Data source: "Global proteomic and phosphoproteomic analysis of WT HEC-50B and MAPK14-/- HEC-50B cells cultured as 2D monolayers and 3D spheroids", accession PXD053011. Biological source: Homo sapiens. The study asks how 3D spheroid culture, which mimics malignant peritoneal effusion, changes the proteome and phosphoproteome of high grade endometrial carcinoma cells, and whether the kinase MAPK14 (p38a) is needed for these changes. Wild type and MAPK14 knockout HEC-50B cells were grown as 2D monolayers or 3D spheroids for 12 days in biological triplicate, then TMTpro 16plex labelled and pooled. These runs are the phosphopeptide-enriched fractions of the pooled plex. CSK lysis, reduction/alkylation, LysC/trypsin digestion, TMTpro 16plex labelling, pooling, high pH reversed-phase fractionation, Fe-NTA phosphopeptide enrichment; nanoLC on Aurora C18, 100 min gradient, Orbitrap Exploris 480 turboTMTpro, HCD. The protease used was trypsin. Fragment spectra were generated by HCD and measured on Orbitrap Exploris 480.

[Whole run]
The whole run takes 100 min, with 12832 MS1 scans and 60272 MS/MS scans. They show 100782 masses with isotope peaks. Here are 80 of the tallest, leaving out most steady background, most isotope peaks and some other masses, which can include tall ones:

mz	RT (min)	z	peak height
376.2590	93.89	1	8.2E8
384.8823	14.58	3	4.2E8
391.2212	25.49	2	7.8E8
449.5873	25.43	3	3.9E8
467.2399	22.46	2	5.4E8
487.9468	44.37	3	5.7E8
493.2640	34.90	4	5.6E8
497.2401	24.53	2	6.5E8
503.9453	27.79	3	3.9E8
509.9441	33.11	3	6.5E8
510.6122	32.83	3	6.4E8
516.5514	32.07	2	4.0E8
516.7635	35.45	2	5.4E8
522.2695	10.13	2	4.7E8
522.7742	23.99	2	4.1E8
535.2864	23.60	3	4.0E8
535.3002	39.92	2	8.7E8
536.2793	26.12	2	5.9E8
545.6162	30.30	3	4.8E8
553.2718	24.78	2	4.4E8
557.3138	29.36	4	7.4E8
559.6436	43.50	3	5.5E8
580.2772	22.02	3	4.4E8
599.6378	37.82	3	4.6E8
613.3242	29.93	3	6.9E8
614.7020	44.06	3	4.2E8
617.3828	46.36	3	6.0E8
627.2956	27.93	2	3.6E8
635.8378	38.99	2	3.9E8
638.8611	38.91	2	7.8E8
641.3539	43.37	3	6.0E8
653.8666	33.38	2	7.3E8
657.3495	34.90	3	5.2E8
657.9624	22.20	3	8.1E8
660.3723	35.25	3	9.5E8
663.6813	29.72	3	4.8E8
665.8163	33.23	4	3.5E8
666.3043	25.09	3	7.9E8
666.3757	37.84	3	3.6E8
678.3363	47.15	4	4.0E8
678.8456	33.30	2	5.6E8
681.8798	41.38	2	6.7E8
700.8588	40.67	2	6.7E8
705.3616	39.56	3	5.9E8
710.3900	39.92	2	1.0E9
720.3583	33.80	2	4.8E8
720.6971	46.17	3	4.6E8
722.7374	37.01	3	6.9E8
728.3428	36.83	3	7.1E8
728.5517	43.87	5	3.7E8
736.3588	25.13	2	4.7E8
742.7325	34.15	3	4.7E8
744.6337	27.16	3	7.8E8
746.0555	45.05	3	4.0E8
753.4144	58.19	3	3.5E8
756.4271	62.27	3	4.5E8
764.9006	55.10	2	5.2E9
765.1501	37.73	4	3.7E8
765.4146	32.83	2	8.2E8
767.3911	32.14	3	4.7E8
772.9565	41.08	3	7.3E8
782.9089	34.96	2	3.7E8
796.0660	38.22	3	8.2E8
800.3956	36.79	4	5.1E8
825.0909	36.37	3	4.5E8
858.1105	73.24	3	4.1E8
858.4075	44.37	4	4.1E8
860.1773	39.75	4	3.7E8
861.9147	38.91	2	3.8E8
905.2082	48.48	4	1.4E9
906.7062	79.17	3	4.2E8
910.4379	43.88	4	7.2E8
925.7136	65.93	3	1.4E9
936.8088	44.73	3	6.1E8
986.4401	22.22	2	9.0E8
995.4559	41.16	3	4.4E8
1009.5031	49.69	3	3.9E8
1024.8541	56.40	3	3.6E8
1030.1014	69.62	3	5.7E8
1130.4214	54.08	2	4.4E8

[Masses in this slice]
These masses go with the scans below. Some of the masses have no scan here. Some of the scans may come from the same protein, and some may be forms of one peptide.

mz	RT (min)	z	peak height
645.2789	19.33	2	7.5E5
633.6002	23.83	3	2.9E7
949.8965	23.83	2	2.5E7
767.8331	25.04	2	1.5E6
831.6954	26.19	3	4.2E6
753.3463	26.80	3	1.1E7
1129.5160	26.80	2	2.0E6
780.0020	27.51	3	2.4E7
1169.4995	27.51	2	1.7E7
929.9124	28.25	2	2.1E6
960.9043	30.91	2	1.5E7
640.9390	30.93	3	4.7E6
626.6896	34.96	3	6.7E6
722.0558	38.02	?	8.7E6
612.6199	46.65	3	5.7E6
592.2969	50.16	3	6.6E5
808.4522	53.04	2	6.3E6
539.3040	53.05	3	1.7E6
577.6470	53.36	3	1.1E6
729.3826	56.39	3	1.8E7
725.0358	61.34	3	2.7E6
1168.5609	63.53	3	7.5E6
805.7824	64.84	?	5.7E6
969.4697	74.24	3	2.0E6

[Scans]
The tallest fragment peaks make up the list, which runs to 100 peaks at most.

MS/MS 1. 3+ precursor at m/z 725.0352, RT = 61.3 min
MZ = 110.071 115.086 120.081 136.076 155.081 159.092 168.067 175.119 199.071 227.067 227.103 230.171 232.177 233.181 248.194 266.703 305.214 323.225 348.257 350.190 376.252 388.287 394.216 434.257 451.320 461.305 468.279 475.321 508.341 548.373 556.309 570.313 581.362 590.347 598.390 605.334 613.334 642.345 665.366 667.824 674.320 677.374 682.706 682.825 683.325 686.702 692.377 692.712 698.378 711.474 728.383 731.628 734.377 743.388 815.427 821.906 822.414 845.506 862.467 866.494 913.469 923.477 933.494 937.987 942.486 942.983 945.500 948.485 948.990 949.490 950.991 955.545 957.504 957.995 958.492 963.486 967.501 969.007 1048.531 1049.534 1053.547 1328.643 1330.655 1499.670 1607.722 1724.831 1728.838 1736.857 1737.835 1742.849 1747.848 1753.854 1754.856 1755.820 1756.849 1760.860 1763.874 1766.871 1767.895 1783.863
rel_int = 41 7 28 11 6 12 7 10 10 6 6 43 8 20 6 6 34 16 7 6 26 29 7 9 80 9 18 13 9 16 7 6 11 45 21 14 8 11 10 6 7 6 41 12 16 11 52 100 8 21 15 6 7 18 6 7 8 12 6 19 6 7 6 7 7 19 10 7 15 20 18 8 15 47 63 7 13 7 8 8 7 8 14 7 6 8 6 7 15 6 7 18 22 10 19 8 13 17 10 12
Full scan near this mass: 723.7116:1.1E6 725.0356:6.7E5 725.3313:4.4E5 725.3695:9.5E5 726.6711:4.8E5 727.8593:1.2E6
Peaks accounted for:
  692.712 parent-H3PO4+++ isotope
  451.320 y1
  692.377 parent-H3PO4+++
  590.347 b3
  305.214 tag ion
  120.081 imm. F
  376.252 b1
  711.474 y3
  598.390 y2
  743.388 y10-H3PO4++
  683.325 b10-H3PO4++ isotope
  475.321 b2
  682.825 b10-H3PO4++
  581.362 y2-NH3
  665.366 y8++
  955.545 y5
  613.334 y7-NH3++
  348.257 a1
  677.374 b4
Top candidate: (tmtpro)-AVDSS(ph)SMREDLFK(tmtpro)
Confidence in the match: 90%
Next best: (tmtpro)-AVDSSS(ph)MREDLFK(tmtpro) (confidence 5%)
The fragments leave the site open.
Protein: Transcription elongation regulator 1 (TCERG1, O14776)

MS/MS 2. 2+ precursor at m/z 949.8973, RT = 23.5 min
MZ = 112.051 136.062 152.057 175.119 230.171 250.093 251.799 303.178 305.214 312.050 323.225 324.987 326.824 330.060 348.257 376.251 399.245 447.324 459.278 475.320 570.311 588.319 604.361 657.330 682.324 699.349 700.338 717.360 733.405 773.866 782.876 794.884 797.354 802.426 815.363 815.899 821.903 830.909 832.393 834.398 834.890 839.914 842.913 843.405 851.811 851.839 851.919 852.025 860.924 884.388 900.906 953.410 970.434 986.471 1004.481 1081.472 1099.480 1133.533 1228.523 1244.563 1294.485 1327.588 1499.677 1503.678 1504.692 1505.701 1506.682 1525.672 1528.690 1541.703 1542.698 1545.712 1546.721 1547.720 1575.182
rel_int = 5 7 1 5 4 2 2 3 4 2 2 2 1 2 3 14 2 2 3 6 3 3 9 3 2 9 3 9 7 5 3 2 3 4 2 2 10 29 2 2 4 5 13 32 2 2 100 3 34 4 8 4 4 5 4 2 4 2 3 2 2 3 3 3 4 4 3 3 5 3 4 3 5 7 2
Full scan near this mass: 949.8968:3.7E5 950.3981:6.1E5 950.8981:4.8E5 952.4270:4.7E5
Peaks accounted for:
  376.251 b1
  604.361 b3
  699.349 y5-H2O
  717.360 y5
  900.906 parent-H3PO4++
  733.405 b4
  475.320 b2
  175.119 y1
  802.426 b5-H3PO4
  305.214 tag ion
  459.278 y3
  588.319 y4
  700.338 y5-NH3
  348.257 a1
  303.178 y2
  570.311 y4-H2O
  832.393 y6
  815.363 y6-NH3
  447.324 a2
Top candidate: (tmtpro)-AVEES(ph)S(ph)DEERQR
Confidence in the match: 99%
Protein: HIRA-interacting protein 3 (HIRIP3, Q9BW71)

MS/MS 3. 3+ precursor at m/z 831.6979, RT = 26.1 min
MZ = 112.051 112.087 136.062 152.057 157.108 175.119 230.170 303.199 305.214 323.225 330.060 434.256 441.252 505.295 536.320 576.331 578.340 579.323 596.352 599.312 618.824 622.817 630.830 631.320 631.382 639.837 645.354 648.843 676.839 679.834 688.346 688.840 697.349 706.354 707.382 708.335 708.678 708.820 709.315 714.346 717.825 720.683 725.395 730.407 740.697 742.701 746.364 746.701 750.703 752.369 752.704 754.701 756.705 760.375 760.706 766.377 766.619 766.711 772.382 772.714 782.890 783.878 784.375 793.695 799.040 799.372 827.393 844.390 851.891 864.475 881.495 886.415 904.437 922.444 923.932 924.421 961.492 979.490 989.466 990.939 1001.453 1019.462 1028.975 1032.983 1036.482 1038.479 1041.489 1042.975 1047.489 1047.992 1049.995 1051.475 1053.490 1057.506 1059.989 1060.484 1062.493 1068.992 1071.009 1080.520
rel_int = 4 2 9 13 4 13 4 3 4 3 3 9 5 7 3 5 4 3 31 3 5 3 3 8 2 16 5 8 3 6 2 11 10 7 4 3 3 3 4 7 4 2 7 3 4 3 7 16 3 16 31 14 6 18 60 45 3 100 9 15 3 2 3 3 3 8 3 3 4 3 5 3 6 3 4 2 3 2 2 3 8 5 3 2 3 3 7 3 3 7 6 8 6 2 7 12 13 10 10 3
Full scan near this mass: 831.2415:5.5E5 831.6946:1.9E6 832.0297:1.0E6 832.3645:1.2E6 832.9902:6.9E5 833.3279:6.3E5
Peaks accounted for:
  596.352 y5
  639.837 y11-H3PO4++
  175.119 y1
  697.349 y12-H3PO4++
  434.256 b1
  799.372 parent-H3PO4+++ isotope
  725.395 y6
  505.295 b2
  904.437 b7-H3PO4
  1019.462 b8-H3PO4
  576.331 b3
  441.252 y7++
  881.495 y7
  645.354 b4-H3PO4
  305.214 tag ion
  707.382 y6-H2O
  157.108 y1-H2O
  799.040 parent-H3PO4+++
  579.323 y5-NH3
  864.475 y7-NH3
  979.490 y8-NH3
  112.087 imm. R-NH3
Top candidate: (tmtpro)-EAAS(ph)SGDDS(ph)GRDREPPVQR
Confidence in the match: 70%
Next best: (tmtpro)-EAASS(ph)GDDS(ph)GRDREPPVQR (confidence 30%)
The fragments leave the site open.
Protein: HIRA-interacting protein 3 (HIRIP3, Q9BW71)

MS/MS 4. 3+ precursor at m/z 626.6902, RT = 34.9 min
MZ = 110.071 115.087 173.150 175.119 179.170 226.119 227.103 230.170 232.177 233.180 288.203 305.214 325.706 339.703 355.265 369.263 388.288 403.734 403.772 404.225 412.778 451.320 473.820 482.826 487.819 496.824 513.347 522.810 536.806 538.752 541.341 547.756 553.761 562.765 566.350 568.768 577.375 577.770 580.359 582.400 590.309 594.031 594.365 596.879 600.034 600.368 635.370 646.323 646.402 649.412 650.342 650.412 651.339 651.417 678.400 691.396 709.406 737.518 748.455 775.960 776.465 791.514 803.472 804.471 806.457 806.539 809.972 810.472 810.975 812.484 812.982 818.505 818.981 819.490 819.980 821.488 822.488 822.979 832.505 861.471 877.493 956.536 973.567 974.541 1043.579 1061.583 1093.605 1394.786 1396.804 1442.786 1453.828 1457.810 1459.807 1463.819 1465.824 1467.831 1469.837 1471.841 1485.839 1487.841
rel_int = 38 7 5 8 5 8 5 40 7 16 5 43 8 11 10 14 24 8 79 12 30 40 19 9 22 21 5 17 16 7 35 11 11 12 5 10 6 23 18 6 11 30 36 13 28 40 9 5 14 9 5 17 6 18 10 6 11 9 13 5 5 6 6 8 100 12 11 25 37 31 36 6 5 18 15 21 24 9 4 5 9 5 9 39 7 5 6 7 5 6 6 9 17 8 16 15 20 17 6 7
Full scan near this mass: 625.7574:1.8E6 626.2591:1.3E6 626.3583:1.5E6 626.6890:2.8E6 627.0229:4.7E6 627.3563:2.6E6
Peaks accounted for:
  806.457 y4
  403.772 b2-H3PO4++
  305.214 tag ion
  451.320 y1
  974.541 y6
  594.365 parent-H3PO4+++ isotope
  594.031 parent-H3PO4+++
  487.819 b4-H3PO4++
  580.359 y2
  536.806 b4++
  369.263 b1++
  562.765 y7-NH3++
  806.539 b2-H3PO4
  709.406 y3
  877.493 y5
  737.518 b1
  973.567 a3
  403.734 y4++
  1043.579 y7-H3PO4
  691.396 y3-H2O
  956.536 y6-H2O
Top candidate: (tmtpro)-K(tmtpro)S(ph)PAPEEK(tmtpro)
Confidence in the match: 99%
Protein: Serine/threonine-protein kinase MRCK gamma (CDC42BPG, Q6DT37)

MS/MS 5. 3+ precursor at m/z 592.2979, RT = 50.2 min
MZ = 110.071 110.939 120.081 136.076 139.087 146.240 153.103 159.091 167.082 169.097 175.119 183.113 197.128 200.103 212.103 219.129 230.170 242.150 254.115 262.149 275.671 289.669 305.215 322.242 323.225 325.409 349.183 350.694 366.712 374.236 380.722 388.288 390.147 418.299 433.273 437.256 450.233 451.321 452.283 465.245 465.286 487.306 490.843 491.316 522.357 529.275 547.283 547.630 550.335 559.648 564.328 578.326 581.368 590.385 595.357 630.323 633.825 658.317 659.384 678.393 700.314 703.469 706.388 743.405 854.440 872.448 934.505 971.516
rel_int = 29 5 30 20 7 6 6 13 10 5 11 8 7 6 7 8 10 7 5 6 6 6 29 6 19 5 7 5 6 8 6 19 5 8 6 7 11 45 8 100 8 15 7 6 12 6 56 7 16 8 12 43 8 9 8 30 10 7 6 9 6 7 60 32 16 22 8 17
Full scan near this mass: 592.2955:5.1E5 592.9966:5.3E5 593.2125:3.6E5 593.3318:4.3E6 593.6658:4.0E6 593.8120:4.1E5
Peaks accounted for:
  465.245 b1
  706.388 b3
  547.283 y5
  578.326 b2
  743.405 y7-H3PO4
  630.323 y6-H3PO4
  305.215 tag ion
  872.448 y8-H3PO4
  971.516 y9-H3PO4
  550.335 a2
  175.119 y1
  450.233 y4
  678.393 a3
  934.505 b5
  437.256 a1
  242.150 internal IQ
  349.183 y3
  529.275 y5-H2O
  262.149 y2
Top candidate: (tmtpro)-C(cam)IQVEIT(ph)PTSSR
Confidence in the match: 99%
Protein: Hyccin (HYCC1, Q9BYI3)

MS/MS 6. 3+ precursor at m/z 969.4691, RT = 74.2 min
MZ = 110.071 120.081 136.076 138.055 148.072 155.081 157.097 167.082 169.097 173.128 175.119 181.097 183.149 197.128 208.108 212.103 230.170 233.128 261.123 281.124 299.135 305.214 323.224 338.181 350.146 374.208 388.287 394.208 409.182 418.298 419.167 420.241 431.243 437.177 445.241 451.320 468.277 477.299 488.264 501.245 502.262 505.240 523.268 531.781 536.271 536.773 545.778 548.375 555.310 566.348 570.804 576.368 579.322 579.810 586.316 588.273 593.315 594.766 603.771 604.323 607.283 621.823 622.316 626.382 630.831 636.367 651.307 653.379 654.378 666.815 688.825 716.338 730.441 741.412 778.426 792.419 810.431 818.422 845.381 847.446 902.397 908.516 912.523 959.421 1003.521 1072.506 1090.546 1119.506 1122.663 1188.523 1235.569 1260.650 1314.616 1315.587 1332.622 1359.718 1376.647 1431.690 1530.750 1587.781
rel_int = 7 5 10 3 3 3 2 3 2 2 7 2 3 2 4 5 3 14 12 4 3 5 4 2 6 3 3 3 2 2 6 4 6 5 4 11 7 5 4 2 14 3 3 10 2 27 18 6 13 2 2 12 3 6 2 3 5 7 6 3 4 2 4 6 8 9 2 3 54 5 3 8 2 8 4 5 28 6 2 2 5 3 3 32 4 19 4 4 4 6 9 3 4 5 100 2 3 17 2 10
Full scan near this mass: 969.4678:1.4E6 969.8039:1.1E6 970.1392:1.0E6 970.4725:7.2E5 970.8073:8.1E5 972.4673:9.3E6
Peaks accounted for:
  1332.622 y11
  654.378 b3
  959.421 y8
  810.431 b5-H3PO4
  1072.506 y9
  1431.690 y12
  233.128 internal PY-CO
  555.310 b2
  261.123 internal PY
  1587.781 y14
  136.076 imm. Y
  1235.569 y10
  636.367 b3-H2O
  741.412 b4
  716.338 y5
  468.277 b1
  175.119 y1
  1188.523 b8-H2O
  626.382 a3
  902.397 y7
  1315.587 y11-NH3
  212.103 internal PN
  666.815 y11++
  305.214 tag ion
  281.124 internal PNS-H2O
  1314.616 y11-H2O
  1119.506 b7
  299.135 internal PNS
  374.208 internal PYL
  588.273 y4
  1376.647 b10
  1530.750 y13
  845.381 y6
  338.181 y2
  501.245 y3
  197.128 internal VP
  157.097 internal GV
Top candidate: (tmtpro)-YSVSS(ph)PNSLGVVPYLGGEQSYYR
Confidence in the match: 98%
Protein: Forkhead box protein C1 (FOXC1, Q12948)

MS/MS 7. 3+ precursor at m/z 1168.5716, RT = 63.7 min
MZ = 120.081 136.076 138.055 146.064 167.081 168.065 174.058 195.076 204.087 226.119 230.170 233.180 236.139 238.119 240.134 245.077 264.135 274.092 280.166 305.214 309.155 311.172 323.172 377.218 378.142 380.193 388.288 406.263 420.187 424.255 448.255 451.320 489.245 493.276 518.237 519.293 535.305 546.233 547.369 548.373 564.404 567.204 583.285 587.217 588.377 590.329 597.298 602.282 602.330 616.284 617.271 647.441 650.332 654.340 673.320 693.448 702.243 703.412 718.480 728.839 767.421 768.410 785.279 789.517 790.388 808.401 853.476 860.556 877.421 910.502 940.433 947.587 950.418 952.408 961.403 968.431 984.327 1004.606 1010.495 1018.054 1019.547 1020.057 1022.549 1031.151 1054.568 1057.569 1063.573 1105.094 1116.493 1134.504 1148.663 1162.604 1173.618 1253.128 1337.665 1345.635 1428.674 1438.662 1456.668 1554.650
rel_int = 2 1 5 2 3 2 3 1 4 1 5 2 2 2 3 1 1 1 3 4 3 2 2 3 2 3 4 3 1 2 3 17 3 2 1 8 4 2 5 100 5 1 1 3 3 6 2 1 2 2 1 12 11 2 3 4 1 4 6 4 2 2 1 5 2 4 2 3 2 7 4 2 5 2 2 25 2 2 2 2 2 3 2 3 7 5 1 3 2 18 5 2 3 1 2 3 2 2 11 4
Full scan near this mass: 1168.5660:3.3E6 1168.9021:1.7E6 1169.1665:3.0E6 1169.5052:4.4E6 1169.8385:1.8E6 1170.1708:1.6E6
Peaks accounted for:
  548.373 y2
  451.320 y1
  647.441 y3
  650.332 b3
  718.480 y4
  789.517 y5
  1148.663 y10
  950.418 b6-H3PO4
  535.305 b2
  305.214 tag ion
  860.556 y6
  240.134 internal PAA
  406.263 b1
  311.172 internal PAAA
  323.172 internal PPQ
  1004.606 y8
  424.255 internal PAAAL
  790.388 b5-H3PO4
  947.587 y7
Top candidate: (tmtpro)-TEN(deam)GT(ph)C(cam)PS(ph)PPQPLSPAAALGSGSAAAVPK(tmtpro) isolated at M+1
Confidence in the match: 90%
Protein: Forkhead box protein C1 (FOXC1, Q12948)

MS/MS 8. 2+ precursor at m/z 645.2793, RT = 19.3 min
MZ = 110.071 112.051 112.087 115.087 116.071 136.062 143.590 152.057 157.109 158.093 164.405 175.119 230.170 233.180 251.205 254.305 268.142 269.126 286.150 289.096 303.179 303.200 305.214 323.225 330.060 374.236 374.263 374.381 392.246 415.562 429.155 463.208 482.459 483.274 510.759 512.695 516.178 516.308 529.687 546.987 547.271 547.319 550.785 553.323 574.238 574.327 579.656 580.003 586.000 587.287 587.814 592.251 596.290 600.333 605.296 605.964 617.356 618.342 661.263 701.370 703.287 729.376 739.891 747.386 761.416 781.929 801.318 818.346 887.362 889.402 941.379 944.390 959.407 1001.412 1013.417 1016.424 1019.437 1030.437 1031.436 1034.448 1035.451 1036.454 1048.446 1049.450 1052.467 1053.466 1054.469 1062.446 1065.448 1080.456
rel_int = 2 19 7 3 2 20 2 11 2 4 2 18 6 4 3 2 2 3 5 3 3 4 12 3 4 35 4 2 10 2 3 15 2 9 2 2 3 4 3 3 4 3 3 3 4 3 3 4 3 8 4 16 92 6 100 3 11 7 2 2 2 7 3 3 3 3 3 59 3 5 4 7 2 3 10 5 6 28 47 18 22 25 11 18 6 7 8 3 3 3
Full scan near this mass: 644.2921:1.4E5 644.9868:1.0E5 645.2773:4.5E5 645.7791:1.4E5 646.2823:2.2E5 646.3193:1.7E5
Peaks accounted for:
  596.290 parent-H3PO4++
  818.346 y6
  175.119 y1
  592.251 y4
  463.208 y3
  305.214 tag ion
  112.087 imm. R-NH3
  729.376 b4-H3PO4
  600.333 b3-H3PO4
  286.150 y2-NH3
  889.402 b5-H3PO4
  574.238 y4-H2O
  158.093 y1-NH3
  801.318 y6-NH3
  303.179 y2
  516.178 internal PEEC(cam)
  157.109 y1-H2O
  703.287 y5-H2O
Top candidate: (tmtpro)-S(ph)PEEC(cam)QR
Confidence in the match: 95%
Protein: Mis18-binding protein 1 (MIS18BP1, Q6P0N0)

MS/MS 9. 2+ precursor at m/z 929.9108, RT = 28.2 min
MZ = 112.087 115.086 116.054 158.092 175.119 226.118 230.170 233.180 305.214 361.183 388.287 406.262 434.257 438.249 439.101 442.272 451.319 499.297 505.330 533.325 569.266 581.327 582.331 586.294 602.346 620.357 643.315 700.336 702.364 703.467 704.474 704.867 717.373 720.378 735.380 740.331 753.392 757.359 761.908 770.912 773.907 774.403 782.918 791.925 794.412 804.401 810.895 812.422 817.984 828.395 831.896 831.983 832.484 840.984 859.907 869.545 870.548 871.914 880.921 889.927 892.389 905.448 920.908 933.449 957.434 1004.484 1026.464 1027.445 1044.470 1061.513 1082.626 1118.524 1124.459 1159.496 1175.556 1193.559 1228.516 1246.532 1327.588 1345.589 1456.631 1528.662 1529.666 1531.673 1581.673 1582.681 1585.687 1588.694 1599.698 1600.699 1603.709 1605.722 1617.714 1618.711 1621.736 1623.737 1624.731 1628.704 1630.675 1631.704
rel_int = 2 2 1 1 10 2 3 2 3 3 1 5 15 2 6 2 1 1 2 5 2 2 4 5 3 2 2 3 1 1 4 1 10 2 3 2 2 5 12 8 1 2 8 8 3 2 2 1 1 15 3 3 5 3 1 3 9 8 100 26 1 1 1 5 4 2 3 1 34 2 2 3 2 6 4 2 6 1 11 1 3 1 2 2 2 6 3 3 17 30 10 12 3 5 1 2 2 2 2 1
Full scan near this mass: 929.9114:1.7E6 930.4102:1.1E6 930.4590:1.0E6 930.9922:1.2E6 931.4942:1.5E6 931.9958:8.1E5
Peaks accounted for:
  880.921 parent-H3PO4++
  1044.470 y11
  434.257 b1
  828.395 y9
  1327.588 y14-H3PO4
  175.119 y1
  717.373 b4-H3PO4
  1228.516 y13-H3PO4
  406.262 a1
  533.325 b2
  586.294 y5
  933.449 b6-H3PO4
  757.359 y8
  1175.556 b10-H3PO4
  957.434 y10
  1026.464 y11-H2O
  602.346 b3-H3PO4
  305.214 tag ion
  361.183 y3
  1118.524 b9-H3PO4
  643.315 y6
  1004.484 b7-H3PO4
  505.330 a2
  804.401 b5-H3PO4
  569.266 y5-NH3
  226.118 internal PQ
  112.087 imm. R-NH3
  1061.513 b8-H3PO4
  740.331 y8-NH3
  920.908 parent-H2O++
  158.092 y1-NH3
  1027.445 y11-NH3
Top candidate: (tmtpro)-EVS(ph)DSEAGGGPQGER
Confidence in the match: 98%
Protein: HIRA-interacting protein 3 (HIRIP3, Q9BW71)

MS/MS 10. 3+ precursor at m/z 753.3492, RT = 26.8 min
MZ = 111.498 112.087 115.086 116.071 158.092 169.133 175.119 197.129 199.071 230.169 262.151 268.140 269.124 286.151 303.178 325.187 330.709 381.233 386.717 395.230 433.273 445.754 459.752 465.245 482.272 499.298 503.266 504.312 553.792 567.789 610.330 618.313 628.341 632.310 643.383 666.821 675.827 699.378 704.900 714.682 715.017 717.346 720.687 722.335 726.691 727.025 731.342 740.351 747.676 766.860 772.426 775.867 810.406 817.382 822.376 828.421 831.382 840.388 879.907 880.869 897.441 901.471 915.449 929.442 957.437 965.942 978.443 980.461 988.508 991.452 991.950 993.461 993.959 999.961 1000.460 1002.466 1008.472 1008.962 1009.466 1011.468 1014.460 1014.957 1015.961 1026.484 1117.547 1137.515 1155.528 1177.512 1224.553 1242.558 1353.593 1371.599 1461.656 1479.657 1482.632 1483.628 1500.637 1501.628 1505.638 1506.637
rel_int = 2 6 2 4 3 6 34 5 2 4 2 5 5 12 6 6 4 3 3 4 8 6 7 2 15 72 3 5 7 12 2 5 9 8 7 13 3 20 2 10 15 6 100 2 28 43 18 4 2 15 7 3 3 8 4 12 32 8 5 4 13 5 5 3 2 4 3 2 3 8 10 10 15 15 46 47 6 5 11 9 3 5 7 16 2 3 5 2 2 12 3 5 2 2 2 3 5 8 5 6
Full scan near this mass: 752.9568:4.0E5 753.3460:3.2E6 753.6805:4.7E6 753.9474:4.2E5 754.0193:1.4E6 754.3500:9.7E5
Peaks accounted for:
  720.687 parent-H3PO4+++
  499.298 y4
  175.119 y1
  831.382 b12-H3PO4++
  699.378 y6
  731.342 b10-H3PO4++
  1026.484 y9-H3PO4
  766.860 b11-H3PO4++
  482.272 y4-NH3
  897.441 y8-H3PO4
  666.821 b9-H3PO4++
  1242.558 y11-H3PO4
  286.151 y2-NH3
  828.421 y7
  567.789 b7++
  628.341 y5
  632.310 b8++
  433.273 b1
  1501.628 y13-H3PO4 isotope
  643.383 b3-NH3
  772.426 b4-NH3
  459.752 b5++
  169.133 internal PV-CO
  325.187 internal PVQ
  112.087 imm. R-NH3
  303.178 y2
  1500.637 y13-H3PO4
  901.471 b5-NH3
  1371.599 y12-H3PO4
  504.312 b2
  1155.528 y10-H3PO4
  879.907 b13-H3PO4++
  197.129 internal PV
  395.230 b4++
  330.709 b3++
  929.442 b14-H3PO4++
  503.266 b6++
  386.717 b4-NH3++
  988.508 b6-NH3
  810.406 y7-H2O
  158.092 y1-NH3
  1117.547 b7-NH3
  747.676 parent-NH3+++
  610.330 y5-H2O
Top candidate: (tmtpro)-QAREESEES(ph)EAEPVQR
Confidence in the match: 99%
Protein: HIRA-interacting protein 3 (HIRIP3, Q9BW71)

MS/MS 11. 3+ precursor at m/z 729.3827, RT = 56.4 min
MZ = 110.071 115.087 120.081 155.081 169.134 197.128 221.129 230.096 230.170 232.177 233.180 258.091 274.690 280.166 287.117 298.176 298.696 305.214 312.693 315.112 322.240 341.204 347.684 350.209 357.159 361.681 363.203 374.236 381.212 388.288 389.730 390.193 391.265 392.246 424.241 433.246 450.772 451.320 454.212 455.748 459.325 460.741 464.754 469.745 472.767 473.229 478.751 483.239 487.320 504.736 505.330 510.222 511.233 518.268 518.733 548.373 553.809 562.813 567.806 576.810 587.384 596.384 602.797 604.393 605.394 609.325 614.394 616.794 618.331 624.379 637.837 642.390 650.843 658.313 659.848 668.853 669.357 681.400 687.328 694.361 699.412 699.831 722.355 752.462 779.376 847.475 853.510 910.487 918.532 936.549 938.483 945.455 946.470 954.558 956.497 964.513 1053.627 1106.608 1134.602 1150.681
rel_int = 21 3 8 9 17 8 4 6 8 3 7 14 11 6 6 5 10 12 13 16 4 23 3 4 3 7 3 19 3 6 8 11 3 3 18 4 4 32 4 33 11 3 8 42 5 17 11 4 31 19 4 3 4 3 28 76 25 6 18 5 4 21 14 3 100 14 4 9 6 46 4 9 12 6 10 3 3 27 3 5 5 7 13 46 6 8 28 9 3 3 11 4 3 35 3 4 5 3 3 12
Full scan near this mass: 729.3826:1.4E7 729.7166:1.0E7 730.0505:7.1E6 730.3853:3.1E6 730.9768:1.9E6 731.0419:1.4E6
Peaks accounted for:
  605.394 y3
  548.373 y2
  624.379 b3-H3PO4
  752.462 y4
  469.745 b6-H3PO4++
  954.558 y6
  451.320 y1
  487.320 b2-H3PO4
  518.733 b6++
  853.510 y5
  681.400 b4-H3PO4
  341.204 b4-H3PO4++
  110.071 imm. H
  567.806 b8-H3PO4++
  169.134 internal PV-CO
  315.112 internal GPC(cam)
  258.091 internal PC(cam)
  722.355 b3
  312.693 b3-H3PO4++
  1150.681 y8
  305.214 tag ion
  390.193 b4++
  938.483 b6-H3PO4
  274.690 y2++
  616.794 b8++
  155.081 internal GP
  120.081 imm. F
  197.128 internal PV
  389.730 b5-H3PO4++
  361.681 b3++
  230.096 internal PC(cam)-CO
  618.331 b9-H3PO4++
  280.166 internal PVT-H2O
  658.313 b9-H2O++
  779.376 b4
  694.361 a3
  298.176 internal PVT
  1053.627 y7
  587.384 y3-H2O
  454.212 internal PC(cam)PV
  669.357 b10-H3PO4++ isotope
  668.853 b10-H3PO4++
  1134.602 b8-H3PO4
  936.549 y6-H2O
  518.268 b7-H3PO4++
  357.159 internal C(cam)PV
Top candidate: (tmtpro)-S(ph)LHGPC(cam)PVTTFGPK(tmtpro)
Confidence in the match: 99%
Protein: NAD kinase (NADK, O95544)

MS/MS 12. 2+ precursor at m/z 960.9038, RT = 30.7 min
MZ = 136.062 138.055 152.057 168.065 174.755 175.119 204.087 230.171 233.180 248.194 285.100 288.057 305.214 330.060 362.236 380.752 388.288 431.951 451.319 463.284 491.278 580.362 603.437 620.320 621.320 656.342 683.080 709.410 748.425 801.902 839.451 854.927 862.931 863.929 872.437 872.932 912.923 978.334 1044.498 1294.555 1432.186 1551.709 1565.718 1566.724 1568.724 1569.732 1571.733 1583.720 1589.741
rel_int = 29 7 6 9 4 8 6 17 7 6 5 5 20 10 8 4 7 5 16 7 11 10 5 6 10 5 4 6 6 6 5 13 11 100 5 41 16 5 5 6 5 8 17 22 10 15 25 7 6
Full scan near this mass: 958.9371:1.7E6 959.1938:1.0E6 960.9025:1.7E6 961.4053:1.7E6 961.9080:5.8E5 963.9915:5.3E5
Peaks accounted for:
  305.214 tag ion
  451.319 y1
  491.278 b2
  580.362 y2
  362.236 b1
  463.284 a2
  620.320 b3
  709.410 y3
Top candidate: (tmtpro)-GEES(ph)S(ph)EEEEK(tmtpro)
Confidence in the match: 90%
Protein: HIRA-interacting protein 3 (HIRIP3, Q9BW71)

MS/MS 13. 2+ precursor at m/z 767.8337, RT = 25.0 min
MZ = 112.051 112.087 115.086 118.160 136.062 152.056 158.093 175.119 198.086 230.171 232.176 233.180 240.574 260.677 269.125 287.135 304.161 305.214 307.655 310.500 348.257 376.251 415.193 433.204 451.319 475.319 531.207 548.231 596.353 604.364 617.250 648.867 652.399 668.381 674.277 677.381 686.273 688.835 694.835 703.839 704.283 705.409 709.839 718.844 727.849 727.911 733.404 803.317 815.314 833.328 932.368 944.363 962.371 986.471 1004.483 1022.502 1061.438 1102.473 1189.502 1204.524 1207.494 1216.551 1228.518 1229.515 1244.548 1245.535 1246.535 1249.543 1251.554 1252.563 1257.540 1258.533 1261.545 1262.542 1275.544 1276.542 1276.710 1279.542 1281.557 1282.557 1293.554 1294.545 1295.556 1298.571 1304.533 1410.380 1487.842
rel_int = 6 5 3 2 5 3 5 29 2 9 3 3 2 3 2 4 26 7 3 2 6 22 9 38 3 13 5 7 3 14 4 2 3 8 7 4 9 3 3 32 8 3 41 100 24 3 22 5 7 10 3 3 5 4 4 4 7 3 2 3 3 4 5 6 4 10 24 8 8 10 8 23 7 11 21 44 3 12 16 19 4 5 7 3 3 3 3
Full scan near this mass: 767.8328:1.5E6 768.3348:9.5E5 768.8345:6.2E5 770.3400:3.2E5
Compared with scan 2, the neutral mass is about 364.13 Da lighter. The peaks in common include that scan's b1, b2, b3, b4 and y1.
Peaks accounted for:
  718.844 parent-H3PO4++
  433.204 y3
  175.119 y1
  304.161 y2
  733.404 b4
  376.251 b1
  604.364 b3
  475.319 b2
  833.328 y7-H3PO4
  415.193 y3-H2O
  704.283 y6-H3PO4
  548.231 y4
  1061.438 y9-H3PO4
  305.214 tag ion
  348.257 a1
  158.093 y1-NH3
  112.087 imm. R-NH3
  531.207 y4-NH3
  962.371 y8-H3PO4
  617.250 y5-H3PO4
  287.135 y2-NH3
  1004.483 b7-H3PO4
  705.409 a4
Top candidate: (tmtpro)-AVEESS(ph)DEER
Confidence in the match: 80%
Next best: (tmtpro)-AVEES(ph)SDEER (confidence 15%)
The fragments leave the site open.
Protein: HIRA-interacting protein 3 (HIRIP3, Q9BW71)

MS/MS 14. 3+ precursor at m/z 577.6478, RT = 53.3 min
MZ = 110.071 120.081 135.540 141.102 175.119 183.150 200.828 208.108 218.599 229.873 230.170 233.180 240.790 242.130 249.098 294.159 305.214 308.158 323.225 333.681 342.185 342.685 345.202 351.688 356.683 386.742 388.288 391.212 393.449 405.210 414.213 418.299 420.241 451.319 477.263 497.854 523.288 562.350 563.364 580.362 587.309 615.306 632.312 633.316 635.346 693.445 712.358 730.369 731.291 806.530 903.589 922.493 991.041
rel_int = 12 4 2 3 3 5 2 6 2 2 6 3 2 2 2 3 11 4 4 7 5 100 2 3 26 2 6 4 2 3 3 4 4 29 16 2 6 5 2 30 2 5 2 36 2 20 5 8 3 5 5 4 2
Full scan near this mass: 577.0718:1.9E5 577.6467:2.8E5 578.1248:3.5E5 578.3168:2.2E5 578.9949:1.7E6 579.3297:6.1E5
Peaks accounted for:
  633.316 b4-H3PO4
  580.362 y2
  451.319 y1
  693.445 y3
  477.263 b2
  305.214 tag ion
  730.369 b5-H3PO4
  806.530 y4
  903.589 y5
  562.350 y2-H2O
  420.241 b1
  731.291 b4
Top candidate: (tmtpro)-DGSS(ph)PPLLEK(tmtpro)
Confidence in the match: 80%
Next best: (tmtpro)-DGS(ph)SPPLLEK(tmtpro) (confidence 20%)
The fragments leave the site open.
Protein: BCL-6 corepressor (BCOR, Q6W2J9)

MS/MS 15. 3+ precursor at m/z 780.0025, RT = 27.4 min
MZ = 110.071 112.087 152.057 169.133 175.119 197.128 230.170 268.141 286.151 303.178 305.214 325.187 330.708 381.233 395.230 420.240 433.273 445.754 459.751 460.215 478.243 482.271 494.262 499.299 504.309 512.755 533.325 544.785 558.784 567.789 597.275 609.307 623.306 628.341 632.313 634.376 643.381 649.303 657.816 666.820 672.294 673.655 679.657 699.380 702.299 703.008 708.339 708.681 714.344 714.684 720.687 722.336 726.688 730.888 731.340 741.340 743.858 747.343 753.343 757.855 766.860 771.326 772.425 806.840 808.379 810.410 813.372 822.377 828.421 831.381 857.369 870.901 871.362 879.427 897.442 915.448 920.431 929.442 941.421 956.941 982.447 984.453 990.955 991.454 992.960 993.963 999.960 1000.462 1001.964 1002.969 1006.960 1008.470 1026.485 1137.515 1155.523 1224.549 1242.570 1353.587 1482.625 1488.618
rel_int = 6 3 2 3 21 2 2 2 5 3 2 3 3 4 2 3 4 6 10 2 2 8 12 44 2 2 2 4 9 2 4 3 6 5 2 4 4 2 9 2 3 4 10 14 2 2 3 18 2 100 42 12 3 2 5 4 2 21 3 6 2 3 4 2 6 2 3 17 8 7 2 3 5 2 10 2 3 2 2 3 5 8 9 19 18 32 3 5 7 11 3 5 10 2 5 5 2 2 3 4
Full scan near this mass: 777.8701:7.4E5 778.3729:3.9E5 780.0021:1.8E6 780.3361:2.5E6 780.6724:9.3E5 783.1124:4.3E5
Against scan 10, the neutral mass is about 79.96 Da heavier. The peaks in common include scan 10's b4++, b5++, y1, y2, y4, y5, y6 and y7. Moved by the same mass, divided by the ion's charge: that scan's b8++ to 672.294.
Peaks accounted for:
  499.299 y4
  175.119 y1
  747.343 parent-H3PO4+++
  699.380 y6
  494.262 b6-H3PO4++
  897.442 y8-H3PO4
  1026.485 y9-H3PO4
  459.751 b5++
  558.784 b7-H3PO4++
  828.421 y7
  482.271 y4-NH3
  623.306 b8-H3PO4++
  628.341 y5
  871.362 b12-H3PO4++
  286.151 y2-NH3
  1155.523 y10-H3PO4
  772.425 b4-NH3
  433.273 b1
  643.381 b3-NH3
  112.087 imm. R-NH3
  325.187 internal PVQ
  330.708 b3++
  303.178 y2
  771.326 b10-H3PO4++
  672.294 b8++
  810.410 y7-H2O
  806.840 b11-H3PO4++
  305.214 tag ion
  504.309 b2
  395.230 b4++
Top candidate: (tmtpro)-QAREES(ph)EES(ph)EAEPVQR
Confidence in the match: 99%
Protein: HIRA-interacting protein 3 (HIRIP3, Q9BW71)

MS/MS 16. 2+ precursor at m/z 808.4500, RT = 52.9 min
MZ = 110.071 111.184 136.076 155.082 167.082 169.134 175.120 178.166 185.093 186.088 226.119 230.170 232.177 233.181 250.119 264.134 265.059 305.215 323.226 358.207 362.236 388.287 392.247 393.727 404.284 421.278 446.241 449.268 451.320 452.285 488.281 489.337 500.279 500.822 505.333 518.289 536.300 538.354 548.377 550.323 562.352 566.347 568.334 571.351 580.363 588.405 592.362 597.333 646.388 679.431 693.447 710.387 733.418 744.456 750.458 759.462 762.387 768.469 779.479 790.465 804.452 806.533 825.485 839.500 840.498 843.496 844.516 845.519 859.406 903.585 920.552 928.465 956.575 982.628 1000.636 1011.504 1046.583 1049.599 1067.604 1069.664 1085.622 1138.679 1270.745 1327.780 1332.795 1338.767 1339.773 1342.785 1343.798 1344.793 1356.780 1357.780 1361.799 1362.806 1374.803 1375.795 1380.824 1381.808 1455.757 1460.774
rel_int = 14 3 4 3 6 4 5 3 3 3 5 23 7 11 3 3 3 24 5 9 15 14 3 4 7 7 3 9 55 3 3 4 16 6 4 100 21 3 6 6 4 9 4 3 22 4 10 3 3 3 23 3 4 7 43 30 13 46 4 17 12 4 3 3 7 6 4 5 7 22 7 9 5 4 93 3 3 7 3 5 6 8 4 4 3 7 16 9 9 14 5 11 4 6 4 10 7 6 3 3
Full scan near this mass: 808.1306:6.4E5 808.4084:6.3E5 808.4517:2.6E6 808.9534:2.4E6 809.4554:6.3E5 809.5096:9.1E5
Peaks accounted for:
  518.289 b3-H3PO4
  1000.636 y6
  451.320 y1
  759.462 parent-H3PO4++
  305.215 tag ion
  693.447 y3
  580.363 y2
  903.585 y5
  362.236 b1
  449.268 b2
  421.278 a2
  500.822 y6++
  550.323 internal PPLLE
  1069.664 y7-H3PO4
  806.533 y4
  562.352 y2-H2O
  982.628 y6-H2O
  825.485 b6-H3PO4
  1067.604 b8-H3PO4
Top candidate: (tmtpro)-GSS(ph)PPLLEK(tmtpro)
Confidence in the match: 99%
Protein: BCL-6 corepressor (BCOR, Q6W2J9)

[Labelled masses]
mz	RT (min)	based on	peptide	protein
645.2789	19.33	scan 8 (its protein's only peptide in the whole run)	(tmtpro)-S(ph)PEEC(cam)QR	MIS18BP1 (rests on one peptide)
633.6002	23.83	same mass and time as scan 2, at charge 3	(tmtpro)-AVEES(ph)S(ph)DEERQR	HIRIP3
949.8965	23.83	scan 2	(tmtpro)-AVEES(ph)S(ph)DEERQR	HIRIP3
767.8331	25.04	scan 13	(tmtpro)-AVEESS(ph)DEER (site uncertain)	HIRIP3
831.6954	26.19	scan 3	(tmtpro)-EAAS(ph)SGDDS(ph)GRDREPPVQR (site uncertain)	HIRIP3
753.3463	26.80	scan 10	(tmtpro)-QAREESEES(ph)EAEPVQR	HIRIP3
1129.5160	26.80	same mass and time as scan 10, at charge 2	(tmtpro)-QAREESEES(ph)EAEPVQR	HIRIP3
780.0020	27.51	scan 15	(tmtpro)-QAREES(ph)EES(ph)EAEPVQR	HIRIP3
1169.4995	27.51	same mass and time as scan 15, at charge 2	(tmtpro)-QAREES(ph)EES(ph)EAEPVQR	HIRIP3
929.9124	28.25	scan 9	(tmtpro)-EVS(ph)DSEAGGGPQGER	HIRIP3
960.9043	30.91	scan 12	(tmtpro)-GEES(ph)S(ph)EEEEK(tmtpro)	HIRIP3
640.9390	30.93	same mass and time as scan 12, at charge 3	(tmtpro)-GEES(ph)S(ph)EEEEK(tmtpro)	HIRIP3
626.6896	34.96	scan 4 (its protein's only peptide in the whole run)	(tmtpro)-K(tmtpro)S(ph)PAPEEK(tmtpro)	CDC42BPG (rests on one peptide)
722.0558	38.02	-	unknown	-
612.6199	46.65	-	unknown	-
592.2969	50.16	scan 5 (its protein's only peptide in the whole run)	(tmtpro)-C(cam)IQVEIT(ph)PTSSR	HYCC1 (rests on one peptide)
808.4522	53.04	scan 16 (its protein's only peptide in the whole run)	(tmtpro)-GSS(ph)PPLLEK(tmtpro)	BCOR (rests on one peptide)
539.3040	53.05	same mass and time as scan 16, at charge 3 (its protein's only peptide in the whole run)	(tmtpro)-GSS(ph)PPLLEK(tmtpro)	BCOR (rests on one peptide)
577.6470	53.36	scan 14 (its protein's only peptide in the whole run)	(tmtpro)-DGSS(ph)PPLLEK(tmtpro) (site uncertain)	BCOR (rests on one peptide)
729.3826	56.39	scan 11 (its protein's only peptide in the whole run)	(tmtpro)-S(ph)LHGPC(cam)PVTTFGPK(tmtpro)	NADK (rests on one peptide)
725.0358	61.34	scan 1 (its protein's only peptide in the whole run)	(tmtpro)-AVDSS(ph)SMREDLFK(tmtpro) (site uncertain)	TCERG1 (rests on one peptide)
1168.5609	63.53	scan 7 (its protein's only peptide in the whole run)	(tmtpro)-TEN(deam)GT(ph)C(cam)PS(ph)PPQPLSPAAALGSGSAAAVPK(tmtpro) isolated at M+1	FOXC1 (rests on one peptide)
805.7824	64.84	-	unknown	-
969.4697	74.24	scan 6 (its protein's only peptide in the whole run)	(tmtpro)-YSVSS(ph)PNSLGVVPYLGGEQSYYR	FOXC1 (rests on one peptide)

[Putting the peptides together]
- Scans 2, 3, 9, 10, 12, 13 and 15: 6 peptides of HIRA-interacting protein 3 (HIRIP3, Q9BW71). These scans cover residues 138-149, 156-165, 191-206, 297-315 and 368-382 of its 556 residues.
- Scans 6 and 7: 2 peptides of Forkhead box protein C1 (FOXC1, Q12948). These scans cover residues 5-27 and 228-256 of its 553 residues.
- Scans 14 and 16: 2 peptides of BCL-6 corepressor (BCOR, Q6W2J9). These scans cover residues 420-429 of its 1755 residues.